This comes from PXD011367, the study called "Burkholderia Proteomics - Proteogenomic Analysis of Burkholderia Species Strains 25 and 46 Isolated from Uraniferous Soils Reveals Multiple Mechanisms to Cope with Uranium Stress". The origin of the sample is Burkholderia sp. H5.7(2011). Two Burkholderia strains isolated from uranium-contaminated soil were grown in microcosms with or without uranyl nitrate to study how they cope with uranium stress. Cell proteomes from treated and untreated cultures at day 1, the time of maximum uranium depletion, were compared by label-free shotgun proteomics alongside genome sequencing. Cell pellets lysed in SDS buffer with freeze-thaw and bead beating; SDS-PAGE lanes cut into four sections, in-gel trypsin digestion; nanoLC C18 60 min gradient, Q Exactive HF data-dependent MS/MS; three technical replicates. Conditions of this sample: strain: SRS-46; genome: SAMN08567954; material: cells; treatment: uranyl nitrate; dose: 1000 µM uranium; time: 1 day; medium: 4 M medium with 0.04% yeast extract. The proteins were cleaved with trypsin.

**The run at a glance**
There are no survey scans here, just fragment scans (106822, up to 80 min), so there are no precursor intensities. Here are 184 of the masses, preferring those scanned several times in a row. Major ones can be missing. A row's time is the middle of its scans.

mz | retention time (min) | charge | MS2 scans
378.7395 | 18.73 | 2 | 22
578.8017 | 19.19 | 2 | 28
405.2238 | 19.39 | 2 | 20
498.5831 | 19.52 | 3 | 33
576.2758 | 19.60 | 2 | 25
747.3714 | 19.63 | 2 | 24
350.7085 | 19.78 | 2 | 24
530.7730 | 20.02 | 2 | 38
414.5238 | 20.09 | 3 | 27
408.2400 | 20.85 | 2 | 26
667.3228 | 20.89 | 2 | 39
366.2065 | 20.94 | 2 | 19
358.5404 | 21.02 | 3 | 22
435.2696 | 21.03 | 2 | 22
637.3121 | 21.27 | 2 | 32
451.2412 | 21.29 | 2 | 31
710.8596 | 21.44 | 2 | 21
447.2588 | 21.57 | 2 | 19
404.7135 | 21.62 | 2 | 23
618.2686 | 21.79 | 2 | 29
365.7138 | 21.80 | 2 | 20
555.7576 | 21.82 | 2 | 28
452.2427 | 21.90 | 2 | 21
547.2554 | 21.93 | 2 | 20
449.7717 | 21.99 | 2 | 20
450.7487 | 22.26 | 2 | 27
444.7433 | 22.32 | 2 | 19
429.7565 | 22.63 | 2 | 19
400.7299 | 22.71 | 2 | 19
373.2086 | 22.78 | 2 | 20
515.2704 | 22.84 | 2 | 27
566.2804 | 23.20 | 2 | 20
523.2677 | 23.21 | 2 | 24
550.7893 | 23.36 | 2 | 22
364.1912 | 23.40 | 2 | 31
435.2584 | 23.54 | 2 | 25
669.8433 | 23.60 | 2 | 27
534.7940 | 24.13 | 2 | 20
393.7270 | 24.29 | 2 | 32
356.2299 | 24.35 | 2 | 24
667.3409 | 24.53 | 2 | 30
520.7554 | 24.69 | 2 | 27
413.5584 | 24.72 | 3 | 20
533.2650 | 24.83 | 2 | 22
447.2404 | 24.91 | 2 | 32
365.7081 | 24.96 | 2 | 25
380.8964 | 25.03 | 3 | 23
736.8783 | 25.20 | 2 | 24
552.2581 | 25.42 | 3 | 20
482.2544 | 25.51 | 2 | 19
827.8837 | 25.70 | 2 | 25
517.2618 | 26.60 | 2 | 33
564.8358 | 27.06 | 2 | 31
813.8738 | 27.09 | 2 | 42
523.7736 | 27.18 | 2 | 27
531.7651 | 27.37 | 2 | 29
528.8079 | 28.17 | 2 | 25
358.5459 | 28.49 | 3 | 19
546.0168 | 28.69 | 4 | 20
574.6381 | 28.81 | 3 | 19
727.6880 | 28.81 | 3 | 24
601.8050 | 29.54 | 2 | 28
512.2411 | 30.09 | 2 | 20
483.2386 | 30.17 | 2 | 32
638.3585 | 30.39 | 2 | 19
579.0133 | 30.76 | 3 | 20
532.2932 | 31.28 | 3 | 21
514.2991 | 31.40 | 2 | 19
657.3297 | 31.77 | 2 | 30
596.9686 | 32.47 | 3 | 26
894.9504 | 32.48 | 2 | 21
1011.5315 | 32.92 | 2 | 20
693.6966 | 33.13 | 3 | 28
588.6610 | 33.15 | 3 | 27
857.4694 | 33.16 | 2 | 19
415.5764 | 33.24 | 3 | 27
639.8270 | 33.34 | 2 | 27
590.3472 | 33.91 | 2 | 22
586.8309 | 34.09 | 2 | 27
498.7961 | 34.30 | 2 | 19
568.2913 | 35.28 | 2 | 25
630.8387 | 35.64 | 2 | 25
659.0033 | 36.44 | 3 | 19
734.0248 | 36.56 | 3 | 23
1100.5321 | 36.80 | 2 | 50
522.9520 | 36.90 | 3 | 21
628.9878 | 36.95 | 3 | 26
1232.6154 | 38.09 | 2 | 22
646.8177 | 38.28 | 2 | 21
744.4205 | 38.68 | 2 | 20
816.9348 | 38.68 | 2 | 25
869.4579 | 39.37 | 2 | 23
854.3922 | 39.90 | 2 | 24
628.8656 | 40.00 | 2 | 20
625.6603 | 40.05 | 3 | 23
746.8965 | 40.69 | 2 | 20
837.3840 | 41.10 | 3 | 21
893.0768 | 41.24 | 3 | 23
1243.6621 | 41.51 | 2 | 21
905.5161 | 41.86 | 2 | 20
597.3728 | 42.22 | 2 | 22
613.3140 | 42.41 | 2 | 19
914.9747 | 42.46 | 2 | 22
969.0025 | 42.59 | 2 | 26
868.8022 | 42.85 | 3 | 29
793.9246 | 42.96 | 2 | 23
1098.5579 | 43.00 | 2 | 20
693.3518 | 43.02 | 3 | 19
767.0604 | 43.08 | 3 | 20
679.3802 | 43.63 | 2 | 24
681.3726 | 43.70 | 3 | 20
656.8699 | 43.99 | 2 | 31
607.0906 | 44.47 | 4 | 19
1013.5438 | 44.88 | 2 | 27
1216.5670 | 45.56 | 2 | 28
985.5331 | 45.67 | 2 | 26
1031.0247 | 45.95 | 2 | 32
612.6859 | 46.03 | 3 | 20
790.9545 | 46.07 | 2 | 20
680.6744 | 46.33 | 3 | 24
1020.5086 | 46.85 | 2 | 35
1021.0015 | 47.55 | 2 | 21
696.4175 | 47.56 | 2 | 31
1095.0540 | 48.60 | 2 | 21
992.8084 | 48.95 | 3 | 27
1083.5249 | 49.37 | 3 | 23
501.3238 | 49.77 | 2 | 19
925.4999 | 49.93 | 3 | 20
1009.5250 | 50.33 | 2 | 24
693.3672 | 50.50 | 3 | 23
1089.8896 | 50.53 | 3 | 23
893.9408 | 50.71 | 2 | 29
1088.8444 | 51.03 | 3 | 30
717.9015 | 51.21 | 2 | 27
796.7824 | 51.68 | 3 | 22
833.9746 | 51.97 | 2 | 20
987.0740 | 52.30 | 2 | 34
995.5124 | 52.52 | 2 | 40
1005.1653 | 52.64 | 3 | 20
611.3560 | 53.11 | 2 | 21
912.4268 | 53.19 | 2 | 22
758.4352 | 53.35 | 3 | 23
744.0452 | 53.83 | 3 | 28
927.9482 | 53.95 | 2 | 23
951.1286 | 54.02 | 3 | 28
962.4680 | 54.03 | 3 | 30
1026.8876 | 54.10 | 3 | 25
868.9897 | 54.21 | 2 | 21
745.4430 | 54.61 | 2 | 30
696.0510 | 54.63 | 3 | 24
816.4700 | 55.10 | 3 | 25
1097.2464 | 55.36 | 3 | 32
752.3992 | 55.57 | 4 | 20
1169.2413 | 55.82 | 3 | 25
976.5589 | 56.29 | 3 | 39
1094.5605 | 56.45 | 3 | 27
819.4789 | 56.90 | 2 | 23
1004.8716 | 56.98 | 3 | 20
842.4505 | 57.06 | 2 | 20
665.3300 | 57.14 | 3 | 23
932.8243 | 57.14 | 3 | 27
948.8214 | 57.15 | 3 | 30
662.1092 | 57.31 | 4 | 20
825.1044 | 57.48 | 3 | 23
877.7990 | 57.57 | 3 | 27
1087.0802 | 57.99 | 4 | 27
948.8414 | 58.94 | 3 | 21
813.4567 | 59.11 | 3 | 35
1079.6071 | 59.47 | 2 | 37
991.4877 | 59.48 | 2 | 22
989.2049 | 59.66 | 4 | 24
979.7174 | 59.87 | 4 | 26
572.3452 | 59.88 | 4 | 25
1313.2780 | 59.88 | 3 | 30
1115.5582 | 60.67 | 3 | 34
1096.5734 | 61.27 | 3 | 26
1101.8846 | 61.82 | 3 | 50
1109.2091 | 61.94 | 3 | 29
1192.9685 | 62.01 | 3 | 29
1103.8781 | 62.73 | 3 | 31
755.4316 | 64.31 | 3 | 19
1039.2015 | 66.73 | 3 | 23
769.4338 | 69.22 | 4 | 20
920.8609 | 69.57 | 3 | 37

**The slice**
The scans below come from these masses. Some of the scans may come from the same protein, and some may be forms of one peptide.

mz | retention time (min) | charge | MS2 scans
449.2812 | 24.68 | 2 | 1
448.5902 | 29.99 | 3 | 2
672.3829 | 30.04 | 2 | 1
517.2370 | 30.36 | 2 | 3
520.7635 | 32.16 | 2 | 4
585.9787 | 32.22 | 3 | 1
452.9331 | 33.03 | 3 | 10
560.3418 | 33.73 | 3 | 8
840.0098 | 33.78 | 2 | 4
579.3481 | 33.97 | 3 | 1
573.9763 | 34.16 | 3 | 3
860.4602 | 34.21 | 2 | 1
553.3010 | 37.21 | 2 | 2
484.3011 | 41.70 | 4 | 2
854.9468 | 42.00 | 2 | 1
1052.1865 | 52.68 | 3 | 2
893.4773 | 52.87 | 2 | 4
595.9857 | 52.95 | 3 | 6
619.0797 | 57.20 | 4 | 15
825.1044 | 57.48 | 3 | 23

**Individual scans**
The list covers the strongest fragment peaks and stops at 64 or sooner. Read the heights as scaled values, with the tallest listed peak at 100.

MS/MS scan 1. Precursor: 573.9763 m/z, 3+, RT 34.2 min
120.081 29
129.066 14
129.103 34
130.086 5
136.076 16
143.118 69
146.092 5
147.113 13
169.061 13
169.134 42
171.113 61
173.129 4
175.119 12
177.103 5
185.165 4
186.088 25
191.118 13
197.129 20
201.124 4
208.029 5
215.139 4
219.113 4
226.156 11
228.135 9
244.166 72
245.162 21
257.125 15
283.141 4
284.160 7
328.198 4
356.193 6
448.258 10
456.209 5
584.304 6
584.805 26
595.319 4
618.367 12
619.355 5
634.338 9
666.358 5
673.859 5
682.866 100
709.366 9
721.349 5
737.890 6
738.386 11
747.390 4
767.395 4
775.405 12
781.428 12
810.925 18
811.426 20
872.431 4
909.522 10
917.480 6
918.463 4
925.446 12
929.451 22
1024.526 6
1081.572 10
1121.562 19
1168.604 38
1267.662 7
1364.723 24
Peaks accounted for: 120.081 is immonium F, 129.066 is AG internal, 129.103 is y1-H2O+, 130.086 is y1-NH3+, 136.076 is immonium Y, 143.118 is a2+, 147.113 is y1+, 169.134 is PV-CO internal, 171.113 is b2+, 186.088 is GQ internal, 197.129 is PV internal, 226.156 is y2-H2O+, 228.135 is b3+, 244.166 is y2+, 257.125 is AGQ internal, 283.141 is GQP internal, 284.160 is PVS internal, 328.198 is a4+, 356.193 is b4+, 448.258 is y4+, 456.209 is PVSGD internal, 584.304 is PVSGDK internal, 584.805 is y11++, 618.367 is y6+, 634.338 is y12++, 673.859 is y13-H2O++, 682.866 is y13++, 737.890 is y14-H2O++, 738.386 is y14-NH3++, 775.405 is y15++, 781.428 is y7+, 810.925 is y16++, 811.426 is y16++ M+1, 909.522 is y8+, 1081.572 is y10+, 1168.604 is y11+, 1267.662 is y12+, 1364.723 is y13+
Best hit: VAGQPVSGDKYGIGFPK (confidence 99%)

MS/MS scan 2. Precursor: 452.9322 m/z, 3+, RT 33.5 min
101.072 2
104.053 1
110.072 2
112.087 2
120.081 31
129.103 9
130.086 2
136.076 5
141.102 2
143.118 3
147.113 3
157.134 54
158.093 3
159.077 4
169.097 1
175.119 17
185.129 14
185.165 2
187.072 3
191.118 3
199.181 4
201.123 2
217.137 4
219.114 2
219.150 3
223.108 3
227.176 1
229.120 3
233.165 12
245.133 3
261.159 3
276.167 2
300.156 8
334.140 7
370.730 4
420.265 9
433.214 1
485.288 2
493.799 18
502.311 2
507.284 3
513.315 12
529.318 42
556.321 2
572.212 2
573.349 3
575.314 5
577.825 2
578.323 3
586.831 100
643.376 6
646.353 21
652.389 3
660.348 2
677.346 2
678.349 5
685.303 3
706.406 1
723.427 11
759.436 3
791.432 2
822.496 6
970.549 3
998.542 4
Peaks accounted for: 112.087 is immonium R-NH3, 120.081 is immonium F, 141.102 is PA-CO internal, 157.134 is a2+, 158.093 is y1-NH3+, 159.077 is DA-CO internal, 169.097 is PA internal, 175.119 is y1+, 185.129 is b2+, 187.072 is DA internal, 191.118 is AF-CO internal, 201.123 is LD-CO internal, 219.114 is AF internal, 229.120 is LD internal, 300.156 is b3+, 334.140 is DAF internal, 370.730 is y7++, 420.265 is y8++, 485.288 is y9-NH3++, 493.799 is y9++, 513.315 is y5+, 529.318 is y10++, 556.321 is b11++, 577.825 is y11-H2O++, 578.323 is y11-NH3++, 586.831 is y11++, 643.376 is y12++, 652.389 is y6-NH3+, 723.427 is y7-NH3+, 822.496 is y8-NH3+
Best hit: ALDAFVARPAVAR (confidence 99%)

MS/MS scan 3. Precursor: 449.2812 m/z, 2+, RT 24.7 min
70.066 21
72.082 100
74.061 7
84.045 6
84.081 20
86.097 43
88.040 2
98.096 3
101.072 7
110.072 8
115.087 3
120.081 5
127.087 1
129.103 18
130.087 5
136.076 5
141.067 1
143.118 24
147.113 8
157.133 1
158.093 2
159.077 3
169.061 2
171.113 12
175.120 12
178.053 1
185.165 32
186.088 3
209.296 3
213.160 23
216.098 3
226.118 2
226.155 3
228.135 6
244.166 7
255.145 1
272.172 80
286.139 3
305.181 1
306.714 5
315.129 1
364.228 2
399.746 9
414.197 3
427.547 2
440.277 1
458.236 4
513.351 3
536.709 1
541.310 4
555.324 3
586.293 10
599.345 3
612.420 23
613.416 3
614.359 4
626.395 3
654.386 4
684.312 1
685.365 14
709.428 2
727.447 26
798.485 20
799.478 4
Peaks accounted for: 70.066 is immonium P, 72.082 is immonium V, 84.081 is immonium K-NH3, 86.097 is immonium L/I, 88.040 is immonium D, 129.103 is y1-H2O+, 130.087 is y1-NH3+, 143.118 is a2+, 147.113 is y1+, 171.113 is b2+, 226.155 is y2-H2O+, 244.166 is y2+, 286.139 is b3+, 306.714 is y5++, 364.228 is y6++, 399.746 is y7++, 440.277 is p-H2O++, 513.351 is y4+, 541.310 is b5+, 612.420 is y5+, 727.447 is y6+, 798.485 is y7+
Best hit: VADVRLPK (confidence 99%)

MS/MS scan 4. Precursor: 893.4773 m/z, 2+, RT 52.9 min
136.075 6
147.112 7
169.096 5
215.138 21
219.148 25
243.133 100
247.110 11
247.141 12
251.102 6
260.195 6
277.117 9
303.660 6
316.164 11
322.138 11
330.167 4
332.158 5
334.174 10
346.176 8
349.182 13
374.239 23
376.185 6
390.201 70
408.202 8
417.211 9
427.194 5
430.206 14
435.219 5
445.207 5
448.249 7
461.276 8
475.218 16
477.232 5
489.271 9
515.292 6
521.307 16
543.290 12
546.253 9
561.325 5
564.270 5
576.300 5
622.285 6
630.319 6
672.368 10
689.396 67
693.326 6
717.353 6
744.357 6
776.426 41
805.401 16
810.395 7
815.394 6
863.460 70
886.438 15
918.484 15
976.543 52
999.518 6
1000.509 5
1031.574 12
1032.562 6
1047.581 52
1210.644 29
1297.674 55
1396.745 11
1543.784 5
Peaks accounted for: 136.075 is immonium Y, 147.112 is y1+, 169.096 is PA internal, 215.138 is a2+, 219.148 is FV-CO internal, 243.133 is b2+, 247.141 is FV internal, 251.102 is SY internal, 260.195 is y2+, 277.117 is EF internal, 316.164 is PAF internal, 322.138 is SYA internal, 334.174 is FVS internal, 374.239 is y3+, 376.185 is EFV internal, 390.201 is b3+, 430.206 is PAFN internal, 435.219 is SYAL internal, 461.276 is a4+, 489.271 is b4+, 515.292 is y10-H2O++, 521.307 is y4+, 543.290 is PAFNI internal, 576.300 is b5+, 672.368 is y6-NH3+, 689.396 is y6+, 776.426 is y7+, 810.395 is b7+, 863.460 is y8+, 976.543 is y9+, 1047.581 is y10+, 1210.644 is y11+, 1297.674 is y12+, 1396.745 is y13+
Best hit: LEFVSYALSSPAFNIK (confidence 99%)

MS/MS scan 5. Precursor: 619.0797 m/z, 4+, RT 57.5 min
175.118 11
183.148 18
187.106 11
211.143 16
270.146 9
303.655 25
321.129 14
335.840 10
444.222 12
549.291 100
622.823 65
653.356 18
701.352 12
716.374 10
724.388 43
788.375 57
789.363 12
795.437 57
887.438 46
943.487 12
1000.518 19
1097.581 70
Peaks accounted for: 175.118 is y1+, 183.148 is PI-CO internal, 187.106 is SV internal, 211.143 is PI internal, 444.222 is y8++, 549.291 is y10++, 622.823 is y11++, 653.356 is b6+, 701.352 is y6+, 724.388 is b7+, 788.375 is y7+, 795.437 is b8+, 887.438 is y8+, 1000.518 is y9+, 1097.581 is y10+
Best hit: KPEGLQAAFTSVFPIVSHNGFAR (confidence 90%)

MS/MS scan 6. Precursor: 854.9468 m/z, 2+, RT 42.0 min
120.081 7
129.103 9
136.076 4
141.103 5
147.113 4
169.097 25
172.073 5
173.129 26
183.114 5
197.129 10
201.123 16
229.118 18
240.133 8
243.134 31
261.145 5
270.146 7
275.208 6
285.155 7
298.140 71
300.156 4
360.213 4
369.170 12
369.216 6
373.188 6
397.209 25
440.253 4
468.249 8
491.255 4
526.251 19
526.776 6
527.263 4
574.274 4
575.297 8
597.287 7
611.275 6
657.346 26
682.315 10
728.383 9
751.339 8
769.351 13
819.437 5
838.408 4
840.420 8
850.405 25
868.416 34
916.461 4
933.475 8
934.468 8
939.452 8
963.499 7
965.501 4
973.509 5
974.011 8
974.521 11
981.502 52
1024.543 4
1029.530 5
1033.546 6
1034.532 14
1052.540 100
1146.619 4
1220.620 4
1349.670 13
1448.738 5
Peaks accounted for: 141.103 is AP-CO internal, 169.097 is AP internal, 197.129 is b2-H2O+, 201.123 is EV-CO internal, 229.118 is EV internal, 240.133 is APA internal, 243.134 is y2-H2O+, 261.145 is y2+, 298.140 is PAE internal, 300.156 is AEV internal, 360.213 is y3+, 397.209 is PAEV internal, 491.255 is b10++, 526.251 is PAEVE internal, 526.776 is b11++, 575.297 is b12++, 611.275 is b6+, 657.346 is y6+, 682.315 is b7+, 728.383 is y7+, 751.339 is b8-H2O+, 769.351 is b8+, 840.420 is a9+, 850.405 is b9-H2O+, 868.416 is b9+, 963.499 is b10-H2O+, 981.502 is b10+, 1024.543 is a11+, 1034.532 is b11-H2O+, 1052.540 is b11+, 1220.620 is b13+, 1349.670 is b14+, 1448.738 is b15+
Best hit: LTGSHDASVIAPAEVEL (confidence 99%)

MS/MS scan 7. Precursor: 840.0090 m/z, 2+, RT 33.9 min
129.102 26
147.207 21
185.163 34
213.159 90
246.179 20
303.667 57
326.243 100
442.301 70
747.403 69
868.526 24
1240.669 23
Peaks accounted for: 129.102 is y1-H2O+, 185.163 is a2+, 213.159 is b2+, 246.179 is y2+, 326.243 is b3+, 442.301 is y4+, 868.526 is y8+, 1240.669 is y11+
Best hit: LVILDKESPNKPVVK (confidence 90%)

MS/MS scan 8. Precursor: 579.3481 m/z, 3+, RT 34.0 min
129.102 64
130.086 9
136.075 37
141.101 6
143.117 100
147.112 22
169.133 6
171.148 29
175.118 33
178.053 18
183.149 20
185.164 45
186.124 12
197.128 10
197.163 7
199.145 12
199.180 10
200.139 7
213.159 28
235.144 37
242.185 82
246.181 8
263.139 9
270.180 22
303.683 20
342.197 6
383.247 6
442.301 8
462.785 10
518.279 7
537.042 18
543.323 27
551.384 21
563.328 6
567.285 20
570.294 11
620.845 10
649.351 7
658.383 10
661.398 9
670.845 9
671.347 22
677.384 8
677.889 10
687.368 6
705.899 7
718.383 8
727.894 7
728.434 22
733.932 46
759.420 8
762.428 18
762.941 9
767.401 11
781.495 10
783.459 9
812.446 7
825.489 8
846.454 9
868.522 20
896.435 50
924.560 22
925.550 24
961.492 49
Against scan 7, the neutral mass is about 57.02 Da heavier. Recurring here: that scan's y2+ and y4+. Moved by the same mass: that scan's b2+ to 270.180.
Peaks accounted for: 129.102 is y1-H2O+, 130.086 is y1-NH3+, 143.117 is a1+, 147.112 is y1+, 242.185 is a2+, 246.181 is y2+, 270.180 is b2+, 442.301 is y4+, 563.328 is y10++, 620.845 is y11++, 677.384 is y12++, 677.889 is y12++ M+1, 733.932 is y13++, 781.495 is y7+, 783.459 is y14++, 868.522 is b7+
Best hit: (cam)-LVILDKESPNKPVVK (confidence 50%); or LVILD(cam)KESPNKPVVK (confidence 10%); or something unlisted (confidence 40%)

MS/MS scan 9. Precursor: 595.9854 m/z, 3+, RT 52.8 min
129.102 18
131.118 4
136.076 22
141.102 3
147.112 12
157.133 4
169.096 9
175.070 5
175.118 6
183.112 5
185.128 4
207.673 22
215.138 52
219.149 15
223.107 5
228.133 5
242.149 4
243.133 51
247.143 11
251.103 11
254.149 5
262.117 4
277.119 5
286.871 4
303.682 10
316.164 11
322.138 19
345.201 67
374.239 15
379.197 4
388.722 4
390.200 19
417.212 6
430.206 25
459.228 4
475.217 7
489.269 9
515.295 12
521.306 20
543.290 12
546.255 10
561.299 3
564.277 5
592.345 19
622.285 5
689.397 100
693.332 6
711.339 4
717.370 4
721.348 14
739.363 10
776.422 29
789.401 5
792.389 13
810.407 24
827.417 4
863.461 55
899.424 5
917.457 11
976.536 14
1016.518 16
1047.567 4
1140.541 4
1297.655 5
Same neutral mass as scan 4, in a different charge state and at about the same time. Recurring here: that scan's y1+, y3+, y4+, y6+, y7+, y8+, y9+ and y10+.
Peaks accounted for: 129.102 is y1-H2O+, 136.076 is immonium Y, 141.102 is PA-CO internal, 147.112 is y1+, 157.133 is AL-CO internal, 169.096 is PA internal, 175.070 is SS internal, 185.128 is AL internal, 215.138 is a2+, 219.149 is FV-CO internal, 223.107 is SY-CO internal, 228.133 is NI internal, 243.133 is b2+, 247.143 is FV internal, 251.103 is SY internal, 262.117 is FN internal, 277.119 is EF internal, 316.164 is PAF internal, 322.138 is SYA internal, 345.201 is y6++, 374.239 is y3+, 388.722 is y7++, 390.200 is b3+, 430.206 is PAFN internal, 489.269 is b4+, 515.295 is y10-H2O++, 521.306 is y4+, 543.290 is PAFNI internal, 592.345 is y5+, 689.397 is y6+, 721.348 is b6-H2O+, 739.363 is b6+, 776.422 is y7+, 792.389 is b7-H2O+, 810.407 is b7+, 863.461 is y8+, 976.536 is y9+, 1047.567 is y10+
Best hit: LEFVSYALSSPAFNIK (confidence 99%)

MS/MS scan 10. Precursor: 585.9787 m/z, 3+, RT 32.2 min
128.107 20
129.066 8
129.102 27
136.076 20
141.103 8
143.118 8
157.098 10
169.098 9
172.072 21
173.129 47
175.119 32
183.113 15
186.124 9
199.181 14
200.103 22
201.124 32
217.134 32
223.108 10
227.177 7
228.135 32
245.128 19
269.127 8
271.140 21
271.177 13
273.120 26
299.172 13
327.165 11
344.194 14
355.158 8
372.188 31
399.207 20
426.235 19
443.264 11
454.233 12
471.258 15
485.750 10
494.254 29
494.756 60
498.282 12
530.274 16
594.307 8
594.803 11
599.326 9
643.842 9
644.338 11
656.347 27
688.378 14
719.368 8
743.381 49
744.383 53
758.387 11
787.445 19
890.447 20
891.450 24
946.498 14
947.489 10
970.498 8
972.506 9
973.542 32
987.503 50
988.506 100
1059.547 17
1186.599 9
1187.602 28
Peaks accounted for: 173.129 is a2+, 175.119 is y1+, 183.113 is b2-H2O+, 200.103 is GAA internal, 201.124 is b2+, 228.135 is VGA internal, 271.140 is GNV internal, 273.120 is TGN internal, 299.172 is VGAA internal, 344.194 is a4+, 355.158 is b4-NH3+, 372.188 is b4+, 399.207 is y3+, 443.264 is a5+, 454.233 is b5-NH3+, 471.258 is b5+, 494.254 is y9++, 498.282 is y4+, 599.326 is y5+, 656.347 is y6+, 743.381 is y7+, 890.447 is y8+, 987.503 is y9+, 1186.599 is y12+
Best hit: VTGNVVGAAPFSGTVSHR (confidence 99%)

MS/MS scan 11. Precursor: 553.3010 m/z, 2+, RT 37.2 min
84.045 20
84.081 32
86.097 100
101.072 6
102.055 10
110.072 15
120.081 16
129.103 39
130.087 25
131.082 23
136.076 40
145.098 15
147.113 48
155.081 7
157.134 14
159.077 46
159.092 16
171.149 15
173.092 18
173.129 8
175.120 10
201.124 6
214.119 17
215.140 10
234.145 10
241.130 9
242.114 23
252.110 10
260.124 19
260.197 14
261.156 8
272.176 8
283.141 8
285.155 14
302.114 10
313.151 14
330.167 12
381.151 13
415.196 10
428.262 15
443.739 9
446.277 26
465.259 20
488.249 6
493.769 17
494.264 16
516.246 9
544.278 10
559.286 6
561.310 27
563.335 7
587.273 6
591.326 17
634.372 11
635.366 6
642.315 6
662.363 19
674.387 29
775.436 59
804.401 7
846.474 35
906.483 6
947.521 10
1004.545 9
Peaks accounted for: 84.081 is immonium K-NH3, 86.097 is immonium L/I, 129.103 is y1-H2O+, 130.087 is y1-NH3+, 131.082 is a2+, 145.098 is TA-CO internal, 147.113 is y1+, 155.081 is TA-H2O internal, 159.077 is b2+, 159.092 is immonium W, 173.092 is TA internal, 215.140 is TI internal, 242.114 is b3-H2O+, 260.124 is b3+, 260.197 is y2+, 302.114 is DW internal, 313.151 is b4-H2O+, 330.167 is TID internal, 415.196 is IDW internal, 446.277 is y3+, 465.259 is y8-H2O++, 493.769 is y9-H2O++, 494.264 is y9-NH3++, 516.246 is TIDW internal, 544.278 is y4-NH3+, 642.315 is b7-H2O+, 674.387 is y5+, 775.436 is y6+, 846.474 is y7+, 947.521 is y8+, 1004.545 is y9+
Best hit: TGTATIDWIK (confidence 99%)

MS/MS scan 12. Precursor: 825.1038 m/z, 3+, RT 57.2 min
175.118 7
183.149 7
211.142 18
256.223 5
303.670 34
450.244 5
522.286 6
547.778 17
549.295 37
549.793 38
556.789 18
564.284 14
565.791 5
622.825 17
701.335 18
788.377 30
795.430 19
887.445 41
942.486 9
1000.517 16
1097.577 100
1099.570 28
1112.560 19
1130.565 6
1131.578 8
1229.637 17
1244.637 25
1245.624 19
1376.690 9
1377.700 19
Same neutral mass as scan 5, in a different charge state and at about the same time. Shared peaks include scan 5's y1+, y6+, y7+, y8+, y9+, y10+, y10++ and y11++.
Peaks accounted for: 175.118 is y1+, 183.149 is PI-CO internal, 211.142 is PI internal, 450.244 is y4+, 522.286 is b10++, 549.295 is y10++, 549.793 is y10++ M+1, 556.789 is b11-H2O++, 564.284 is y5+, 565.791 is b11++, 622.825 is y11++, 701.335 is y6+, 788.377 is y7+, 795.430 is b8+, 887.445 is y8+, 942.486 is b9+, 1000.517 is y9+, 1097.577 is y10+, 1112.560 is b11-H2O+, 1130.565 is b11+, 1131.578 is b11+ M+1, 1229.637 is b12+, 1244.637 is y11+, 1376.690 is b13+
Best hit: KPEGLQAAFTSVFPIVSHNGFAR (confidence 99%)

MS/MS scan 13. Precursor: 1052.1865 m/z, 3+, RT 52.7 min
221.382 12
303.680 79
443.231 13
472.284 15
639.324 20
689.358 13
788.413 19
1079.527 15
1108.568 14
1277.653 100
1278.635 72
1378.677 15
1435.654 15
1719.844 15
Peaks accounted for: 639.324 is y12++, 689.358 is y6+, 788.413 is y7+, 1079.527 is y10+, 1277.653 is y12+, 1378.677 is y13+, 1435.654 is b12+, 1719.844 is y16+
Best hit: EVKEQEVYMGELPLMTPTGSFVINGTER (confidence 30%); or EVKEQEVYMGEIPLMTPTGSFVINGTER (confidence 30%); or something unlisted (confidence 40%)

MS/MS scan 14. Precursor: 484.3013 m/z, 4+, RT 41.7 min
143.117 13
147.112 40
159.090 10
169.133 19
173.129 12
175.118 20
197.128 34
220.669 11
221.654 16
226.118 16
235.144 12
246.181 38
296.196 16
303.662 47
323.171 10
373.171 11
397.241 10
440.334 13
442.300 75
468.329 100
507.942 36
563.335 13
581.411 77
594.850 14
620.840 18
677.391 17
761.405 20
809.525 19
Compared with scan 7, the neutral mass is about 255.17 Da heavier. Recurring here: that scan's y2+ and y4+. Moved by the same mass: that scan's b2+ to 468.329 (b4+ here), b3+ to 581.411 (b5+ here).
Peaks accounted for: 147.112 is y1+, 169.133 is PV-CO internal, 173.129 is y3++, 197.128 is PV internal, 221.654 is y4++, 246.181 is y2+, 296.196 is PVV internal, 373.171 is DKE internal, 440.334 is a4+, 442.300 is y4+, 468.329 is b4+, 563.335 is y10++, 581.411 is b5+, 620.840 is y11++, 677.391 is y12++, 809.525 is b7+
Best hit: VRLVILDKESPNKPVVK (confidence 99%)

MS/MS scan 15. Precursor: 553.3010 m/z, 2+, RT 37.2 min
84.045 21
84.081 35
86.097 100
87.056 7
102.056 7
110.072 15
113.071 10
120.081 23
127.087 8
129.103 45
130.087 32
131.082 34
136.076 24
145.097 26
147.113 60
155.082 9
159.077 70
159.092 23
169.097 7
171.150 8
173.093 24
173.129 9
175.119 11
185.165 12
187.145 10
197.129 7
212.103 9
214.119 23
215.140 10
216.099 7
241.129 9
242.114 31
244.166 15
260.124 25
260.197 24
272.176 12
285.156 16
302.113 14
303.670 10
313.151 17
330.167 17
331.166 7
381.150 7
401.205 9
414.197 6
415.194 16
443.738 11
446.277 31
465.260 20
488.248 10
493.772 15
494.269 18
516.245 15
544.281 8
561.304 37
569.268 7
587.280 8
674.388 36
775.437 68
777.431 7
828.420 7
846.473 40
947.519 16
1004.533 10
Same precursor as scan 11 and at about the same time. Recurring here: scan 11's y1+, y2+, y3+, y5+, y6+, y7+, y8+ and y9+.
Peaks accounted for: 84.081 is immonium K-NH3, 86.097 is immonium L/I, 129.103 is y1-H2O+, 130.087 is y1-NH3+, 131.082 is a2+, 145.097 is TA-CO internal, 147.113 is y1+, 155.082 is TA-H2O internal, 159.077 is b2+, 159.092 is immonium W, 173.093 is TA internal, 187.145 is TI-CO internal, 197.129 is TI-H2O internal, 215.140 is TI internal, 242.114 is b3-H2O+, 260.124 is b3+, 260.197 is y2+, 302.113 is DW internal, 313.151 is b4-H2O+, 330.167 is TID internal, 401.205 is ATID internal, 414.197 is b5-H2O+, 446.277 is y3+, 465.260 is y8-H2O++, 493.772 is y9-H2O++, 494.269 is y9-H2O++ M+1, 516.245 is TIDW internal, 544.281 is y4-NH3+, 561.304 is y4+, 674.388 is y5+, 775.437 is y6+, 846.473 is y7+, 947.519 is y8+, 1004.533 is y9+
Best hit: TGTATIDWIK (confidence 99%)

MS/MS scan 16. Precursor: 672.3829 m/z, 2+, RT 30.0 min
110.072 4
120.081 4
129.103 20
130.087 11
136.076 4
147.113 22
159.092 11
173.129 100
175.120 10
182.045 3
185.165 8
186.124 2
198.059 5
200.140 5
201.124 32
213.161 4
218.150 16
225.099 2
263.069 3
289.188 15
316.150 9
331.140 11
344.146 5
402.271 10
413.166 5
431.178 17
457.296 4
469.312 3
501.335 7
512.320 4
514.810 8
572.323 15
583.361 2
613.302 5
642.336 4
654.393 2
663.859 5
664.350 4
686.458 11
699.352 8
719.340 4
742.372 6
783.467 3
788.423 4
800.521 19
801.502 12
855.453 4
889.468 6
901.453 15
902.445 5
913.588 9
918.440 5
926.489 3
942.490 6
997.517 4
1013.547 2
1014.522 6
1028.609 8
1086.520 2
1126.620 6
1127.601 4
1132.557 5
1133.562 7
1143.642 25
Peaks accounted for: 129.103 is y1-H2O+, 130.087 is y1-NH3+, 147.113 is y1+, 173.129 is a2+, 185.165 is VI-CO internal, 186.124 is GK internal, 200.140 is y2-H2O+, 201.124 is b2+, 213.161 is VI internal, 218.150 is y2+, 289.188 is y3+, 316.150 is b3+, 344.146 is IDD internal, 402.271 is y4+, 413.166 is b4-H2O+, 431.178 is b4+, 457.296 is y9++, 501.335 is y5+, 514.810 is y10++, 572.323 is y11++, 686.458 is y7+, 783.467 is y8-NH3+, 913.588 is y9+, 942.490 is b9+, 1028.609 is y10+, 1126.620 is b11+, 1143.642 is y11+
Best hit: SIDDLNGKVIAAK (confidence 99%)

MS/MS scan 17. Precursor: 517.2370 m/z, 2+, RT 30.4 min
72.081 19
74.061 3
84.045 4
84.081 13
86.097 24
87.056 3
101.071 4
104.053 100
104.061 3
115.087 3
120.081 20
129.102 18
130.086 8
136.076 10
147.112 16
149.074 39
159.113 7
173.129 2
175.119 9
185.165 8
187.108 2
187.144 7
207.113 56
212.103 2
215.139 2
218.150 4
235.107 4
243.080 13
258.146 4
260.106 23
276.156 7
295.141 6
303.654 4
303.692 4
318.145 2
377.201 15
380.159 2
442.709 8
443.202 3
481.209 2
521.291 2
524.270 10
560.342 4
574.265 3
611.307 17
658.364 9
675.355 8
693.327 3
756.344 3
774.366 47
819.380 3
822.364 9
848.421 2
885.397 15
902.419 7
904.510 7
Peaks accounted for: 74.061 is immonium T, 84.045 is immonium E-H2O, 84.081 is immonium K-NH3, 101.071 is immonium Q, 104.053 is immonium M, 120.081 is immonium F, 129.102 is y1-H2O+, 130.086 is y1-NH3+, 136.076 is immonium Y, 147.112 is y1+, 207.113 is SF-CO internal, 235.107 is SF internal, 243.080 is b2-NH3+, 258.146 is y2-H2O+, 260.106 is b2+, 276.156 is y2+, 377.201 is y3+, 442.709 is y7-H2O++, 443.202 is y7-NH3++, 524.270 is y4+, 611.307 is y5+, 756.344 is y6-H2O+, 774.366 is y6+, 885.397 is y7-NH3+, 902.419 is y7+
Best hit: MQYSFTEK (confidence 99%)

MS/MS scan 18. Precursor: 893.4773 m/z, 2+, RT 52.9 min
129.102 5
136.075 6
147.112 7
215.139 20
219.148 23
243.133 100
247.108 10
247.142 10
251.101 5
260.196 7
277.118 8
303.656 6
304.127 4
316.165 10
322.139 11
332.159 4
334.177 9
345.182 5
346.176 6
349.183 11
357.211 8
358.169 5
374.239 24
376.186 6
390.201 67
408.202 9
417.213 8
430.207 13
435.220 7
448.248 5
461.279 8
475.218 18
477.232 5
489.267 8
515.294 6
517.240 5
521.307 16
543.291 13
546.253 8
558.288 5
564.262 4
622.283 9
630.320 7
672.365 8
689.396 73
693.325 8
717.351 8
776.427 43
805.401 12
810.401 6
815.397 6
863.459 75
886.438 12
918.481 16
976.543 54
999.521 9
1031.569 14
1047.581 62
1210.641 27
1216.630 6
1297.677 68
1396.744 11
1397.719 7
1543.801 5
The same precursor as scan 4 and at about the same time. Recurring here: scan 4's y6+, y7+, y8+, y9+, y10+, y11+, y12+ and y13+.
Peaks accounted for: 129.102 is y1-H2O+, 136.075 is immonium Y, 147.112 is y1+, 215.139 is a2+, 219.148 is FV-CO internal, 243.133 is b2+, 247.142 is FV internal, 251.101 is SY internal, 260.196 is y2+, 277.118 is EF internal, 304.127 is SYA-H2O internal, 316.165 is PAF internal, 322.139 is SYA internal, 334.177 is FVS internal, 357.211 is y3-NH3+, 374.239 is y3+, 376.186 is EFV internal, 390.201 is b3+, 430.207 is PAFN internal, 435.220 is SYAL internal, 489.267 is b4+, 521.307 is y4+, 543.291 is PAFNI internal, 558.288 is b5-H2O+, 672.365 is y6-NH3+, 689.396 is y6+, 776.427 is y7+, 810.401 is b7+, 863.459 is y8+, 976.543 is y9+, 1047.581 is y10+, 1210.641 is y11+, 1297.677 is y12+, 1396.744 is y13+, 1543.801 is y14+
Best hit: LEFVSYALSSPAFNIK (confidence 99%)

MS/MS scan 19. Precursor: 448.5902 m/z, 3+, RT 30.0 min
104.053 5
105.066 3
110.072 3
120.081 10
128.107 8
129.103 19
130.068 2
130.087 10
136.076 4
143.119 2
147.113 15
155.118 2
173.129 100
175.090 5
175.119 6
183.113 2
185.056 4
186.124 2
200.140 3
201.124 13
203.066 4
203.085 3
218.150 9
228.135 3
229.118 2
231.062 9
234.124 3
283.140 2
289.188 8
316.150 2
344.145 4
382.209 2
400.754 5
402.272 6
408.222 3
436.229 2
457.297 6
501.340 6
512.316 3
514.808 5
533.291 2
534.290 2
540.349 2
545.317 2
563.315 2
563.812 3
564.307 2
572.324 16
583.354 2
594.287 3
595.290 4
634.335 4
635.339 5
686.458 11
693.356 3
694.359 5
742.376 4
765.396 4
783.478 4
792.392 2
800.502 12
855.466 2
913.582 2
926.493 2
Same neutral mass as scan 16, at another charge and at about the same time. The peaks in common include that scan's y3+, y4+, y5+, y7+, y9+, y9++, y10++ and y11++.
Peaks accounted for: 129.103 is y1-H2O+, 130.087 is y1-NH3+, 147.113 is y1+, 173.129 is a2+, 183.113 is b2-H2O+, 186.124 is GK internal, 200.140 is y2-H2O+, 201.124 is b2+, 203.066 is DD-CO internal, 218.150 is y2+, 228.135 is LN internal, 229.118 is ID internal, 231.062 is DD internal, 289.188 is y3+, 316.150 is b3+, 344.145 is IDD internal, 400.754 is y8++, 402.272 is y4+, 457.297 is y9++, 501.340 is y5+, 514.808 is y10++, 563.315 is y11-H2O++, 563.812 is b11++, 572.324 is y11++, 686.458 is y7+, 783.478 is y8-NH3+, 800.502 is y8+, 913.582 is y9+
Best hit: SIDDLNGKVIAAK (confidence 99%)

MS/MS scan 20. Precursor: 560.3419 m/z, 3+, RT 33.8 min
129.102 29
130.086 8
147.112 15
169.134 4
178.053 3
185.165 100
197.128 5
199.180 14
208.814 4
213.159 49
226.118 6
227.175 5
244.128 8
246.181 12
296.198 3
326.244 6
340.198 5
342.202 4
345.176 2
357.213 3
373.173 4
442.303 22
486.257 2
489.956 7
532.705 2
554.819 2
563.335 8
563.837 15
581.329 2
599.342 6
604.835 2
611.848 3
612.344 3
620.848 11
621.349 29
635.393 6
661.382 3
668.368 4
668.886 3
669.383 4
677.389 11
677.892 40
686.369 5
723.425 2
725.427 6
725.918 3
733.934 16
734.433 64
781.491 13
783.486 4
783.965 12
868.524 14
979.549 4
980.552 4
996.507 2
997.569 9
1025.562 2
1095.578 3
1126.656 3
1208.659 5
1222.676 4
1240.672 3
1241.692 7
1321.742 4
The same neutral mass as scan 7, at another charge and at about the same time. Recurring here: that scan's b2+, b3+, y2+, y4+ and y8+.
Peaks accounted for: 129.102 is y1-H2O+, 130.086 is y1-NH3+, 147.112 is y1+, 169.134 is PV-CO internal, 185.165 is a2+, 197.128 is PV internal, 199.180 is IL-CO internal, 213.159 is b2+, 227.175 is IL internal, 244.128 is DK internal, 246.181 is y2+, 296.198 is PVV internal, 326.244 is b3+, 340.198 is PNK internal, 342.202 is ILD internal, 345.176 is KES internal, 357.213 is LDK internal, 373.173 is DKE internal, 442.303 is y4+, 486.257 is LDKE internal, 554.819 is y10-NH3++, 563.335 is y10++, 611.848 is y11-H2O++, 612.344 is y11-H2O++ M+1, 620.848 is y11++, 677.389 is y12++, 733.934 is y13++, 781.491 is y7+, 868.524 is y8+, 979.549 is y9-H2O+, 980.552 is y9-H2O+ M+1, 997.569 is y9+, 1222.676 is y11-H2O+
Best hit: LVILDKESPNKPVVK (confidence 99%)

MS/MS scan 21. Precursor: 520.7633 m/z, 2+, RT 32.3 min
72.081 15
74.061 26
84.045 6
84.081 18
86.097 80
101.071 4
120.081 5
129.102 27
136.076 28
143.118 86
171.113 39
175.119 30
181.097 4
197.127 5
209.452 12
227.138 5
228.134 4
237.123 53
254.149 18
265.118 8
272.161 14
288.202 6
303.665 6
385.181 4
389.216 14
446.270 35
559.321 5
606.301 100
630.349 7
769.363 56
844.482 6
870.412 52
Peaks accounted for: 74.061 is immonium T, 86.097 is immonium L/I, 136.076 is immonium Y, 143.118 is a2+, 171.113 is b2+, 175.119 is y1+, 237.123 is TY-CO internal, 254.149 is b3-H2O+, 265.118 is TY internal, 272.161 is b3+, 288.202 is y2+, 385.181 is y6++, 446.270 is y4+, 606.301 is y5+, 769.363 is y6+, 870.412 is y7+
Best hit: GLTYC(cam)SALR (confidence 99%)

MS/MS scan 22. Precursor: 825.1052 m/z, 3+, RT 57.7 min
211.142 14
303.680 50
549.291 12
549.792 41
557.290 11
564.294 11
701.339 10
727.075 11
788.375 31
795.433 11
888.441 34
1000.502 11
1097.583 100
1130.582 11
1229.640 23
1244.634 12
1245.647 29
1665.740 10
The same neutral mass as scan 5, at another charge and at about the same time. Shared peaks include scan 5's b8+, y6+, y7+, y10+ and y10++.
Peaks accounted for: 211.142 is PI internal, 549.291 is y10++, 557.290 is b11-NH3++, 564.294 is y5+, 701.339 is y6+, 788.375 is y7+, 795.433 is b8+, 1097.583 is y10+, 1130.582 is b11+, 1229.640 is b12+, 1244.634 is y11+
Best hit: KPEGLQAAFTSVFPIVSHNGFAR (confidence 90%)

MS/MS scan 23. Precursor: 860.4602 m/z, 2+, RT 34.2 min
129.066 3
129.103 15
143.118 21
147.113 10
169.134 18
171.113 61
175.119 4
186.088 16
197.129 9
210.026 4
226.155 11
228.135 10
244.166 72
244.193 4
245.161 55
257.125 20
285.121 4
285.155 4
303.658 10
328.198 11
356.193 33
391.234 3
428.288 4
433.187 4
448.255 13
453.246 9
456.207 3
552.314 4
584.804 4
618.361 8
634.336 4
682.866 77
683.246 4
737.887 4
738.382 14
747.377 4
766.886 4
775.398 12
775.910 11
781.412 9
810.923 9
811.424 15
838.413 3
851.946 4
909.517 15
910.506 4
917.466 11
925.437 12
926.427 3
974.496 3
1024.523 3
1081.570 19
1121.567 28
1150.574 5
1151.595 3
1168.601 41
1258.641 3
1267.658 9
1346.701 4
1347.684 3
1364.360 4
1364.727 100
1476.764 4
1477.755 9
Same neutral mass as scan 1, in a different charge state and at about the same time. Shared peaks include that scan's y11+, y11++, y12+, y12++, y13+, y13++, y15++ and y16++.
Peaks accounted for: 129.066 is AG internal, 129.103 is y1-H2O+, 143.118 is a2+, 147.113 is y1+, 169.134 is PV-CO internal, 171.113 is b2+, 186.088 is GQ internal, 197.129 is PV internal, 226.155 is y2-H2O+, 228.135 is b3+, 244.166 is y2+, 257.125 is AGQ internal, 328.198 is a4+, 356.193 is b4+, 391.234 is y3+, 448.255 is y4+, 453.246 is b5+, 456.207 is PVSGD internal, 552.314 is b6+, 584.804 is y11++, 618.361 is y6+, 634.336 is y12++, 682.866 is y13++, 737.887 is y14-H2O++, 738.382 is y14-NH3++, 766.886 is y15-NH3++, 775.398 is y15++, 810.923 is y16++, 811.424 is y16++ M+1, 851.946 is p-NH3++, 909.517 is y8+, 1081.570 is y10+, 1168.601 is y11+, 1267.658 is y12+, 1346.701 is y13-H2O+, 1347.684 is y13-NH3+, 1364.727 is y13+
Best hit: VAGQPVSGDKYGIGFPK (confidence 99%)

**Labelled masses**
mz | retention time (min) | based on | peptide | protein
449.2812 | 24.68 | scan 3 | VADVRLPK | a variant or close relative of DUF2760 domain-containing protein (A0A1B4LKG1)
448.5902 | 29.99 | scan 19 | SIDDLNGKVIAAK | Tat (Twin-arginine translocation) pathway signal sequence domain protein (A0AA88YUQ3)
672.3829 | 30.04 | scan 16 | SIDDLNGKVIAAK | Tat (Twin-arginine translocation) pathway signal sequence domain protein (A0AA88YUQ3)
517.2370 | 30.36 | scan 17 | MQYSFTEK | rpoB
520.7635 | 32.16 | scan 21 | GLTYC(cam)SALR | rpoB
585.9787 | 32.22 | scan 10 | VTGNVVGAAPFSGTVSHR | DUF2760 domain-containing protein (A0A1B4LKG1)
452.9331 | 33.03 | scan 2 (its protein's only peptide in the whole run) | ALDAFVARPAVAR | Glutathione S-transferase (A0AA89CEU6) (rests on one peptide)
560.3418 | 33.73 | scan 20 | LVILDKESPNKPVVK | rpoB
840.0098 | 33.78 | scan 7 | LVILDKESPNKPVVK | rpoB
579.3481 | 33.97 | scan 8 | (cam)-LVILDKESPNKPVVK (uncertain) | rpoB, if the peptide is right
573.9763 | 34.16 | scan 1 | VAGQPVSGDKYGIGFPK | Tat (Twin-arginine translocation) pathway signal sequence domain protein (A0AA88YUQ3)
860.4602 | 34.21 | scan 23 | VAGQPVSGDKYGIGFPK | Tat (Twin-arginine translocation) pathway signal sequence domain protein (A0AA88YUQ3)
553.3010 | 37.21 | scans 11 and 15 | TGTATIDWIK | Tat (Twin-arginine translocation) pathway signal sequence domain protein (A0AA88YUQ3)
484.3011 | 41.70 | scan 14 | VRLVILDKESPNKPVVK | rpoB
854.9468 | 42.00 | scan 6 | LTGSHDASVIAPAEVEL | DUF2760 domain-containing protein (A0A1B4LKG1)
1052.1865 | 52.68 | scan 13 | EVKEQEVYMGELPLMTPTGSFVINGTER (only a guess) | rpoB, if the peptide is right
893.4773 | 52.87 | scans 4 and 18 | LEFVSYALSSPAFNIK | rpoB
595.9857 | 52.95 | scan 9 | LEFVSYALSSPAFNIK | rpoB
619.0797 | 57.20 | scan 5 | KPEGLQAAFTSVFPIVSHNGFAR | rpoB
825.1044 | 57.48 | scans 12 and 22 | KPEGLQAAFTSVFPIVSHNGFAR | rpoB

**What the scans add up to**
- Scans 1, 11, 15, 16, 19 and 23: 3 peptides of Tat (Twin-arginine translocation) pathway signal sequence domain protein (DM43_1162, A0AA88YUQ3, Burkholderia cepacia). These scans cover residues 126-148 and 198-214 of its 250 residues.
- Scans 3, 6 and 10: 3 peptides of DUF2760 domain-containing protein (WJ35_21345, A0A1B4LKG1, Burkholderia ubonensis) or of its close relatives.
- Scans 4, 5, 7, 9, 12, 14, 17, 18, 20, 21 and 22: 6 peptides of DNA-directed RNA polymerase subunit beta (rpoB, A0A0J5VT28, Burkholderia cepacia). These scans cover residues 1-8, 49-87, 93-101 and 104-120 of its 1368 residues. Scans 8 and 13 may belong here too.